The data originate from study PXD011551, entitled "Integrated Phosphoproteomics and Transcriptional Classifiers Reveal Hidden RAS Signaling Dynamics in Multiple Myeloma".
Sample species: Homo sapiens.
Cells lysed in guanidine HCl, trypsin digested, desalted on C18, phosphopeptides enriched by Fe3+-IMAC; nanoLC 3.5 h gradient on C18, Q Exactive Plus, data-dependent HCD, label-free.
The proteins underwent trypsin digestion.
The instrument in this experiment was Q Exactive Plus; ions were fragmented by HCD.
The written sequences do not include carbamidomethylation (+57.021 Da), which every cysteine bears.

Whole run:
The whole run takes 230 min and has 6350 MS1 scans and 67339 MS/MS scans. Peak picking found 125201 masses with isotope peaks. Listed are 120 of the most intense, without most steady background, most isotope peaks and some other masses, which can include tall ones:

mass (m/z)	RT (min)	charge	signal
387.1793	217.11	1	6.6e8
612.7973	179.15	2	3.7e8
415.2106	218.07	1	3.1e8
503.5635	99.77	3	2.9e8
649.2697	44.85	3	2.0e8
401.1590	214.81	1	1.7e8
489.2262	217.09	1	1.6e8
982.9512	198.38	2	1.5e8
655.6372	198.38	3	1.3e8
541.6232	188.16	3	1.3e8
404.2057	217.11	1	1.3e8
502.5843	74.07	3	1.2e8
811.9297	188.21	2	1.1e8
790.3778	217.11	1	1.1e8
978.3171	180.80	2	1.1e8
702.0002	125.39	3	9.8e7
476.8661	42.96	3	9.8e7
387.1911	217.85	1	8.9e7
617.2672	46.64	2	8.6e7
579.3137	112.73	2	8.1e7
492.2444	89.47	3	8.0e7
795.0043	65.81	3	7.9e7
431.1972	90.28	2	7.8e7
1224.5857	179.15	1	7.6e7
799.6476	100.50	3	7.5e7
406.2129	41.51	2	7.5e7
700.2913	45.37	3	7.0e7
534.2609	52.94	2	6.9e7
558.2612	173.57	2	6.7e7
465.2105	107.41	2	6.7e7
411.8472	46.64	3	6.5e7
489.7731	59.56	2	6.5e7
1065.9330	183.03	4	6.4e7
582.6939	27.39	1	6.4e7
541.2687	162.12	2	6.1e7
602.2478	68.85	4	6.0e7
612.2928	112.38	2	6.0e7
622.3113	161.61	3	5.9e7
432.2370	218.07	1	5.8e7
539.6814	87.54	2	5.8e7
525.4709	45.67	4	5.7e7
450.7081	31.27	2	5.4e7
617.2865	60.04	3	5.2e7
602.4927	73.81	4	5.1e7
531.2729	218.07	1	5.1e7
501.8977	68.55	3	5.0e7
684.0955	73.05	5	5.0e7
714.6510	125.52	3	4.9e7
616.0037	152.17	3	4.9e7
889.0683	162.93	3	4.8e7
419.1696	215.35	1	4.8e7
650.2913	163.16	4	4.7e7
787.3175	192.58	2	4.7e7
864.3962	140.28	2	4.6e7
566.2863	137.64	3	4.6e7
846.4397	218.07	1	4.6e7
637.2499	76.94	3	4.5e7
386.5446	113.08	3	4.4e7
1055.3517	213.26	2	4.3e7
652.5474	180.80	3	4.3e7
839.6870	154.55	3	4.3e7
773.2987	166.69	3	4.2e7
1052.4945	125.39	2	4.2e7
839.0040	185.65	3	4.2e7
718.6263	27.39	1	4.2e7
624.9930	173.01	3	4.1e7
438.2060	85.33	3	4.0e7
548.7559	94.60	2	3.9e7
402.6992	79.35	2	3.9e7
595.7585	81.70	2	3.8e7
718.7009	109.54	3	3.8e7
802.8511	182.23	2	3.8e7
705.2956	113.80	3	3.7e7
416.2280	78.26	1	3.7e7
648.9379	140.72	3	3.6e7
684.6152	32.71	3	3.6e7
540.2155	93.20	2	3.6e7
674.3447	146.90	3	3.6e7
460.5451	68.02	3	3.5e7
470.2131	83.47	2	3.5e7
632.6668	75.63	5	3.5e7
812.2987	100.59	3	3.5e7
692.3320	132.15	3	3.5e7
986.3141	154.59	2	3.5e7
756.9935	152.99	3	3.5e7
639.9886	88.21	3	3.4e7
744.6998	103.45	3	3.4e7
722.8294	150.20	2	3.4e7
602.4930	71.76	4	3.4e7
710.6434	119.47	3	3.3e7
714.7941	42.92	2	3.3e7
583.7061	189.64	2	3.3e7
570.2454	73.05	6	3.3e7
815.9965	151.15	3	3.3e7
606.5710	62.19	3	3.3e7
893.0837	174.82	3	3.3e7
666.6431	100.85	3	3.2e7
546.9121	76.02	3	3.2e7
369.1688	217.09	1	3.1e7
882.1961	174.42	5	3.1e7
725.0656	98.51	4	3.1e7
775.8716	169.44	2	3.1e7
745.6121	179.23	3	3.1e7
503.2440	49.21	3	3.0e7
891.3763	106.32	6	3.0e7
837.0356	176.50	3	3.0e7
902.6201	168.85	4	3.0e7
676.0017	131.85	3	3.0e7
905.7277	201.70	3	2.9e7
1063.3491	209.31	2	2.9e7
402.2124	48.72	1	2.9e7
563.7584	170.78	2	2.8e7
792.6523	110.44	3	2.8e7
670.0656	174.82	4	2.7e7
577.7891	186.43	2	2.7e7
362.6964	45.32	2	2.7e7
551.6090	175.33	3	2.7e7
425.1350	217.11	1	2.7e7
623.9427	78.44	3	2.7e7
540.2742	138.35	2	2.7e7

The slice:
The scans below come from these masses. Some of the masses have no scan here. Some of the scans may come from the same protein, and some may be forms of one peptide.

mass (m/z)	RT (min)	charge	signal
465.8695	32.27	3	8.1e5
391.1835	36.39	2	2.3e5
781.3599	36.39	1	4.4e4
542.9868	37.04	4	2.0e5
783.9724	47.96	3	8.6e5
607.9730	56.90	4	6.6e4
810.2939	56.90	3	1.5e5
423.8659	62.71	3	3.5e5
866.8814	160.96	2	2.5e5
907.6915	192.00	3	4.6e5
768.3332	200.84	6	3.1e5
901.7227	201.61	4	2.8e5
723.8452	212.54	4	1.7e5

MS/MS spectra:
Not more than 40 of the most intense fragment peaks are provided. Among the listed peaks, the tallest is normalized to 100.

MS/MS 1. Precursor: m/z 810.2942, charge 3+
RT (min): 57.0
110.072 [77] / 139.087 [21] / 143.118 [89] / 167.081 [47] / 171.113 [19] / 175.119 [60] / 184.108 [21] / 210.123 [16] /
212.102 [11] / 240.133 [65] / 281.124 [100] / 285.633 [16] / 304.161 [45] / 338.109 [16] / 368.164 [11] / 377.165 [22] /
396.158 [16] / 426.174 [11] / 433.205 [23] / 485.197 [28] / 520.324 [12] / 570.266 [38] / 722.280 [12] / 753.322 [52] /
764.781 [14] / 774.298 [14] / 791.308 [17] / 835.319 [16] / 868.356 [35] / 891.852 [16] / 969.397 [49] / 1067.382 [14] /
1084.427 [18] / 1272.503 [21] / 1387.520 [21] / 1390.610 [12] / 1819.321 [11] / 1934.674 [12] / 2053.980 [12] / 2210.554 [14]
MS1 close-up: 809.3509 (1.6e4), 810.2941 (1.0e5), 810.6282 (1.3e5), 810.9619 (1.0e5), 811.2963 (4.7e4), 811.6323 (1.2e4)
Candidate sequences:
1) GLS(+79.97)PNNSGHDSTDTDS(+79.97)NHEER (prob. 0.99)
Protein: Zinc finger protein Aiolos (IKZF3, Q9UKT9)
Peak labels: y1 175.119, y2 304.161, y3 433.205, y4 570.266, y4 2+ 285.633, y8 1067.382, b2 171.113, b3 338.109, y6-H3PO4 753.322, y6-H3PO4 2+ 377.165, y7-H3PO4 868.356, y8-H3PO4 969.397, y9-H3PO4 1084.427, y11-H3PO4 1272.503, y12-H3PO4 1387.520, y14-H3PO4 2+ 791.308, y16-H3PO4 2+ 891.852, b3-H3PO4 240.133, a2 143.118, int(PN-CO) 184.108, int(PN) 212.102, immonium H 110.072

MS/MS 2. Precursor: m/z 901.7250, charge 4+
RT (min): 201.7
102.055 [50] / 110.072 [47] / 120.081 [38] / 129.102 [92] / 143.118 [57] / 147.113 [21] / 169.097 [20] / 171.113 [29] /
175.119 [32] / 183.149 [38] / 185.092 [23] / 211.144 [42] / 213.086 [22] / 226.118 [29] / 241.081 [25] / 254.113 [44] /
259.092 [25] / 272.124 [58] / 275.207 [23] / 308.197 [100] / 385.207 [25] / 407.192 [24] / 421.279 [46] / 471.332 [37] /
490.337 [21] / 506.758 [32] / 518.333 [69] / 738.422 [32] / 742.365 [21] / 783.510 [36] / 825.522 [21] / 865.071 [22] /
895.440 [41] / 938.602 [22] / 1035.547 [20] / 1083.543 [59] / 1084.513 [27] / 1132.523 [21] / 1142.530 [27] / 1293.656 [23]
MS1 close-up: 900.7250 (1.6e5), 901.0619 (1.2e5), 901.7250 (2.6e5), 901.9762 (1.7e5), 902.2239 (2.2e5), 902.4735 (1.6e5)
Candidate sequences:
1) TSTLPPLPLPPLLPGDDDMDS(+79.97)PKETLPSKPVKK (prob. 0.50)
2) TSTLPPLPLPPLLPGDDDMDSPKET(+79.97)LPSKPVKK (prob. 0.05)
3) another sequence or form (prob. 0.45)
Same sequence; the site is what is uncertain.
Protein: Cyclin-dependent kinase 12 (CDK12, Q9NYV4), if the peptide is right
Peak labels for the leading candidate: y1 147.113, y2 275.207, y4 471.332, y7 783.510, y20 2+ 1132.523, y24 3+ 895.440, y28 3+ 1035.547, y1-H2O 129.102, y20-H3PO4 2+ 1083.543, y24-H3PO4 2+ 1293.656, b3-H2O 272.124, b4-H2O 385.207, int(LPP) 308.197, int(LPPL) 421.279, int(PPLPL) 518.333, immonium E 102.055

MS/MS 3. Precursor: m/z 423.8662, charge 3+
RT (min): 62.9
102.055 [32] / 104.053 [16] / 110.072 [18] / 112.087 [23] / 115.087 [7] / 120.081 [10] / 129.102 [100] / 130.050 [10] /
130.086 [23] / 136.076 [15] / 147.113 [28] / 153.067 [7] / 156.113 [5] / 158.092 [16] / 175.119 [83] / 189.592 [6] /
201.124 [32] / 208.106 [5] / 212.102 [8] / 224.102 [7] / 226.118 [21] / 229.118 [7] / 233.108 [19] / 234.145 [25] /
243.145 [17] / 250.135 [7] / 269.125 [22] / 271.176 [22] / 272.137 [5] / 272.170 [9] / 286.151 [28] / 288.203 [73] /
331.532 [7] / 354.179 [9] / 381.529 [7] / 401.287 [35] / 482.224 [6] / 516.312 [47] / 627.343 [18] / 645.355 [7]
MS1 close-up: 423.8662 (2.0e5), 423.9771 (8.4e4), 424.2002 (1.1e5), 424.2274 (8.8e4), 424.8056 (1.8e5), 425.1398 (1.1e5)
Candidate sequences:
1) KNQS(+79.97)SEDILR (prob. 0.55)
2) KNQSS(+79.97)EDILR (prob. 0.45)
Same sequence; the site is what is uncertain.
Protein: Apoptosis-stimulating of p53 protein 2 (TP53BP2, Q13625)
Peak labels for the leading candidate: y1 175.119, y2 288.203, y3 401.287, y4 516.312, y5 645.355, b2 243.145, y1-NH3 158.092, y2-NH3 271.176, y5-H2O 627.343, b2-NH3 226.118, b3-NH3 354.179, int(DI-CO) 201.124, int(DI) 229.118, immonium E 102.055, immonium R-NH3 112.087

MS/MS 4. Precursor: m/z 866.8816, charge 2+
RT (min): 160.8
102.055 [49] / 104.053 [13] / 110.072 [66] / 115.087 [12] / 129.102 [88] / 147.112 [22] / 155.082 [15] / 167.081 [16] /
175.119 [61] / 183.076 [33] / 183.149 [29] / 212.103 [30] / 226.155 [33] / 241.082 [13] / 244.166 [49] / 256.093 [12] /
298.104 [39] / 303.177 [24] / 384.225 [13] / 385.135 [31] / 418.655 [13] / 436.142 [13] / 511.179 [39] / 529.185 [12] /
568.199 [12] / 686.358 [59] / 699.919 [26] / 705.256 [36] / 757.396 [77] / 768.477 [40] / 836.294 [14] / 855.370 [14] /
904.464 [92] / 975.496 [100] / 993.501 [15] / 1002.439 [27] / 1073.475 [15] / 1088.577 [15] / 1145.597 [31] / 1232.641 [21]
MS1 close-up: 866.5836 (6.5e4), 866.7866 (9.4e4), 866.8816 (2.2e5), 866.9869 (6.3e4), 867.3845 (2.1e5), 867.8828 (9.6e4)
Candidate sequences:
1) EADSSGLAFASNS(+79.97)LQR (prob. 0.55)
2) EADSSGLAFAS(+79.97)NSLQR (prob. 0.40)
Same sequence; the site is what is uncertain.
Protein: Partitioning defective 6 homolog alpha (PARD6A, Q9NPB6)
Peak labels for the leading candidate: y1 175.119, y2 303.177, y7 855.370, y8 1002.439, y9 1073.475, y6-H3PO4 686.358, y7-H3PO4 757.396, y8-H3PO4 904.464, y9-H3PO4 975.496, y10-H3PO4 1088.577, y11-H3PO4 1145.597, y12-H3PO4 1232.641, b2-H2O 183.076, b3-H2O 298.104, b4-H2O 385.135, b6-H2O 529.185, a1 102.055

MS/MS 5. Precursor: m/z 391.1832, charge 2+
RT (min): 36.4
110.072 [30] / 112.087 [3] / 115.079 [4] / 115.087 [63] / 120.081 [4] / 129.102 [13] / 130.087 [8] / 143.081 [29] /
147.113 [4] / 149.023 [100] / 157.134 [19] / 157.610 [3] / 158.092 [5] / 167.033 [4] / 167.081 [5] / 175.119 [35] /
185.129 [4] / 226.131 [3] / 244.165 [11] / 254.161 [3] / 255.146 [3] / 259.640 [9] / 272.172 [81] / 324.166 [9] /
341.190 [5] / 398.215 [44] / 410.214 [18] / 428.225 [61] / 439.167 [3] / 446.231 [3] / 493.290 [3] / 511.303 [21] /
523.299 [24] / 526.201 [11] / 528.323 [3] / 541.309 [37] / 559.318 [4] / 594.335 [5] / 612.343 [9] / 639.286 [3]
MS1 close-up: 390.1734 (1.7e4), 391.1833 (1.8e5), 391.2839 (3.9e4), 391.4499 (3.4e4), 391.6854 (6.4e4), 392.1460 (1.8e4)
Candidate sequences:
1) AALSS(+79.97)PR (prob. 0.99)
Protein: Integrator complex subunit 3 (INTS3, Q68E01)
Peak labels: y1 175.119, y2 272.172, y3 439.167, y4 526.201, y5 639.286, b2 143.081, y1-NH3 158.092, y2-H2O 254.161, y2-NH3 255.146, y3-H3PO4 341.190, y4-H3PO4 428.225, y5-H3PO4 541.309, y6-H3PO4 612.343, a2 115.087, int(AL-CO) 157.134, int(AL) 185.129, immonium R-NH3 112.087

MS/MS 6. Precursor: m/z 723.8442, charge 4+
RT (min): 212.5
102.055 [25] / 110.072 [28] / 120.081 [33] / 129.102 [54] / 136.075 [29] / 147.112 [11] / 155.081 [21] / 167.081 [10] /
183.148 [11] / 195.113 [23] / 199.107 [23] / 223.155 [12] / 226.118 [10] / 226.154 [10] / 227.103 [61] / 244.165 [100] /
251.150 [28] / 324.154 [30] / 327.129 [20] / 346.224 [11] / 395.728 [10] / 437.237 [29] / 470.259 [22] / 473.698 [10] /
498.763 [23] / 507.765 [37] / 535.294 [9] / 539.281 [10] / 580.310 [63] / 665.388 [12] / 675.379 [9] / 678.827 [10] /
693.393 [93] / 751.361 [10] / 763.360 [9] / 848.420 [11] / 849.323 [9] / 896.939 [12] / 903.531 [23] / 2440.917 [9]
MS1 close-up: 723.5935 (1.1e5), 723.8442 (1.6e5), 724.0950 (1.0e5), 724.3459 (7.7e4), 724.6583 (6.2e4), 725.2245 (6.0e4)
Candidate sequences:
1) HLLTDLPLPPELPGGDLS(+79.97)PPDS(+79.97)PEPK with an M+1 precursor (prob. 0.90)
Protein: Cyclin-dependent kinase 12 (CDK12, Q9NYV4)
Peak labels: y1 147.112, y2 244.165, y4 470.259, y8 2+ 473.698, b2 251.150, b5 580.310, b6 693.393, b7 2+ 395.728, b8 903.531, y1-H2O 129.102, y2-H2O 226.154, y5-H3PO4 539.281, y7-H3PO4 751.361, y8-H3PO4 848.420, b3-H2O 346.224, b6-H2O 675.379, a2 223.155, int(PG) 155.081, int(PP) 195.113, int(PE-CO) 199.107, int(PE) 227.103, int(PPE) 324.154, int(PGGD) 327.129, int(LPPE) 437.237, immonium E 102.055, immonium H 110.072

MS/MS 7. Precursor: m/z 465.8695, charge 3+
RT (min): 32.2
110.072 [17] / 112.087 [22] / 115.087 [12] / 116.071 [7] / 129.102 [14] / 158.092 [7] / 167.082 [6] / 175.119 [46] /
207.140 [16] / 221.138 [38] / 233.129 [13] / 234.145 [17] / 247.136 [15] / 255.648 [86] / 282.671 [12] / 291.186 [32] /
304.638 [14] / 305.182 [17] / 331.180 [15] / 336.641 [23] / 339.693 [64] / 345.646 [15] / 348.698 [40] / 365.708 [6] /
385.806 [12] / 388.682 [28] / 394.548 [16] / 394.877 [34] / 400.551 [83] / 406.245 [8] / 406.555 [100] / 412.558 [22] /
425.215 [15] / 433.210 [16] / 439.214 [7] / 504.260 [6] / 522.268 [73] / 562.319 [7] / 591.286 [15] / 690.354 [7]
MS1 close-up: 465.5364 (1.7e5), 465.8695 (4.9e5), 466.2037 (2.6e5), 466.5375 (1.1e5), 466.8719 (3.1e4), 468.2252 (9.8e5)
Candidate sequences:
1) RQRS(+79.97)VS(+79.97)PYSR (prob. 0.99)
Protein: Cyclin-dependent kinase 12 (CDK12, Q9NYV4)
Peak labels: y1 175.119, y3 425.215, y4 522.268, b3 2+ 221.138, b4 2+ 304.638, y1-NH3 158.092, y4-H2O 504.260, y5-H3PO4 591.286, y6-H3PO4 690.354, b4-H3PO4 2+ 255.648, b5-H3PO4 2+ 305.182, b6-H3PO4 2+ 388.682, p-H3PO4 3+ 433.210, immonium R-NH3 112.087

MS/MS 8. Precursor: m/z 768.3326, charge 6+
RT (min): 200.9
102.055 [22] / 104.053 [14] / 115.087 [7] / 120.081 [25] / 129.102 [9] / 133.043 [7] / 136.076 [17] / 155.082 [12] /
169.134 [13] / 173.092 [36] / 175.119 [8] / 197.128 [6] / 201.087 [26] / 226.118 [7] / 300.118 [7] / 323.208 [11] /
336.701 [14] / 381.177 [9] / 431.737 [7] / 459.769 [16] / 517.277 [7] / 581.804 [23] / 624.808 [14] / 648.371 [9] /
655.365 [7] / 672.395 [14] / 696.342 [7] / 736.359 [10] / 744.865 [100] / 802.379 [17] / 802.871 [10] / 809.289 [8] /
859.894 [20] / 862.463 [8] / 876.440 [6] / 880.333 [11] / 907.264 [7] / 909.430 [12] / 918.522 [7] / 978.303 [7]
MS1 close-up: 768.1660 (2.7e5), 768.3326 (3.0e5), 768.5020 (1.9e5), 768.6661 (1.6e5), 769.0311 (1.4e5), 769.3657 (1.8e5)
Candidate sequences:
1) AEPPKPEVVDS(+79.97)TESIPVSDEDS(+79.97)DAMVDDPNDEDFVPFRPR with an M+2 precursor (prob. 0.15)
2) AEPPKPEVVDSTES(+79.97)IPVSDEDS(+79.97)DAMVDDPNDEDFVPFRPR with an M+2 precursor (prob. 0.15)
3) AEPPKPEVVDS(+79.97)TESIPVS(+79.97)DEDSDAMVDDPNDEDFVPFRPR with an M+2 precursor (prob. 0.10)
4) AEPPKPEVVDS(+79.97)TES(+79.97)IPVSDEDSDAMVDDPNDEDFVPFRPR with an M+2 precursor (prob. 0.10)
5) another sequence or form (prob. 0.50)
Same sequence; the site is what is uncertain.
Protein: Zinc finger MYM-type protein 3 (ZMYM3, Q14202), if the peptide is right
Peak labels for the leading candidate: y1 175.119, y5 672.395, y5 2+ 336.701, y7 2+ 459.769, y9 2+ 581.804, y11 2+ 696.342, y12 2+ 744.865, y13 2+ 802.379, y14 2+ 859.894, y15 2+ 909.430, b2 201.087, y5-NH3 655.365, y12-NH3 2+ 736.359, a2 173.092, int(PV-CO) 169.134, int(PV) 197.128, int(PPK) 323.208, int(PPKPEV) 648.371, immonium E 102.055, immonium M 104.053, immonium F 120.081

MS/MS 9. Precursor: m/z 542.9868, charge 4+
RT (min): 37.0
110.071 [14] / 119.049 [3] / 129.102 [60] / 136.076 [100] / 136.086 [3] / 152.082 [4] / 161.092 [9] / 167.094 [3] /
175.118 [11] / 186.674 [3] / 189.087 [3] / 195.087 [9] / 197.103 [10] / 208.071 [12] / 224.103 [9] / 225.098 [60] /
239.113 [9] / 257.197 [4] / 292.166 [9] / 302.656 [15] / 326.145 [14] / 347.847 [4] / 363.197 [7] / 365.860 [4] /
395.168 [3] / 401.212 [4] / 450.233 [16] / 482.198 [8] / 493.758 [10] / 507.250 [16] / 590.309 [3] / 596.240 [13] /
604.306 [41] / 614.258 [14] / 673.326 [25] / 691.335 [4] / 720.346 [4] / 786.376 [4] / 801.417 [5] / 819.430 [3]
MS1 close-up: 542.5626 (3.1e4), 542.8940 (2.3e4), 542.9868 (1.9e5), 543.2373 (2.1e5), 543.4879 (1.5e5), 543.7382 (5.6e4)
Candidate sequences:
1) SHTSSNYDSYKKS(+79.97)PGSTSR (prob. 0.55)
2) SHTSSNYDS(+79.97)YKKSPGSTSR (prob. 0.40)
Same sequence; the site is what is uncertain.
Protein: Cyclin-dependent kinase 12 (CDK12, Q9NYV4)
Peak labels for the leading candidate: y1 175.118, y3 363.197, y4 450.233, y5 507.250, y6 604.306, y6 2+ 302.656, b2 225.098, b3 326.145, b6 614.258, y7-H3PO4 673.326, y8-H3PO4 801.417, y8-H3PO4 2+ 401.212, y11-H3PO4 2+ 590.309, y14-H3PO4 2+ 786.376, b4-H2O 395.168, b5-H2O 482.198, b6-H2O 596.240, a2 197.103, int(TS-CO) 161.092, int(TS) 189.087, int(HT) 239.113, int(KK) 257.197, int(YK) 292.166, immonium H 110.071, immonium Y 136.076

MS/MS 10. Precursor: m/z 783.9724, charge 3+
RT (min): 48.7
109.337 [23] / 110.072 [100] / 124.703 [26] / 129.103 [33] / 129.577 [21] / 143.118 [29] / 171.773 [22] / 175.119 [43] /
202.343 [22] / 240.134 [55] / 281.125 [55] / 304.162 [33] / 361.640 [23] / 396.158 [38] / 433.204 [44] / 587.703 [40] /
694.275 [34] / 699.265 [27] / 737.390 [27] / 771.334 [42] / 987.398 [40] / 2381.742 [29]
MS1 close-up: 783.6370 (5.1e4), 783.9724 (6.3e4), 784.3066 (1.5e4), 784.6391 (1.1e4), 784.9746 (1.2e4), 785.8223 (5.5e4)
Candidate sequences:
1) GLS(+79.97)PNNSGHDSTDTDSNHEER with an M+1 precursor (prob. 0.45)
2) GLSPNNSGHDS(+79.97)TDTDSNHEER with an M+1 precursor (prob. 0.30)
3) GLSPNNSGHDST(+79.97)DTDSNHEER with an M+1 precursor (prob. 0.05)
4) another sequence or form (prob. 0.20)
Same sequence; the site is what is uncertain.
Protein: Zinc finger protein Aiolos (IKZF3, Q9UKT9)
Peak labels for the leading candidate: y1 175.119, y2 304.162, y3 433.204, y6 771.334, y12-H2O 2+ 694.275, b3-H3PO4 240.134, a2 143.118, immonium H 110.072

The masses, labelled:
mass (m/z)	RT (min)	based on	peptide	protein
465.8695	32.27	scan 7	RQRS(+79.97)VS(+79.97)PYSR	CDK12
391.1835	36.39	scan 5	AALSS(+79.97)PR	INTS3
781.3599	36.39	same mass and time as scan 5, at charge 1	AALSS(+79.97)PR	INTS3
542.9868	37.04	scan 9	SHTSSNYDSYKKS(+79.97)PGSTSR (site uncertain)	CDK12
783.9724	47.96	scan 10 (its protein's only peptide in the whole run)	GLS(+79.97)PNNSGHDSTDTDSNHEER with an M+1 precursor (site uncertain)	IKZF3 (rests on one peptide)
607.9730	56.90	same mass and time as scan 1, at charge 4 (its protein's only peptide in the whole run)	GLS(+79.97)PNNSGHDSTDTDS(+79.97)NHEER	IKZF3 (rests on one peptide)
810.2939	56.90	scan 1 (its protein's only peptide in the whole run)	GLS(+79.97)PNNSGHDSTDTDS(+79.97)NHEER	IKZF3 (rests on one peptide)
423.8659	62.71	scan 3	KNQS(+79.97)SEDILR (site uncertain)	TP53BP2
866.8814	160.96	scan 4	EADSSGLAFASNS(+79.97)LQR (site uncertain)	PARD6A
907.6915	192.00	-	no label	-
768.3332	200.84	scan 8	AEPPKPEVVDS(+79.97)TESIPVSDEDS(+79.97)DAMVDDPNDEDFVPFRPR with an M+2 precursor (only a guess)	ZMYM3, if the peptide is right
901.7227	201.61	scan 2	TSTLPPLPLPPLLPGDDDMDS(+79.97)PKETLPSKPVKK (uncertain)	CDK12, if the peptide is right
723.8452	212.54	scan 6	HLLTDLPLPPELPGGDLS(+79.97)PPDS(+79.97)PEPK with an M+1 precursor	CDK12

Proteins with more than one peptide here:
- Scans 6, 7 and 9: 3 peptides of Cyclin-dependent kinase 12 (CDK12, Q9NYV4). These scans cover residues 253-271, 298-307 and 664-689 of its 1490 residues. Scan 2 may belong here too.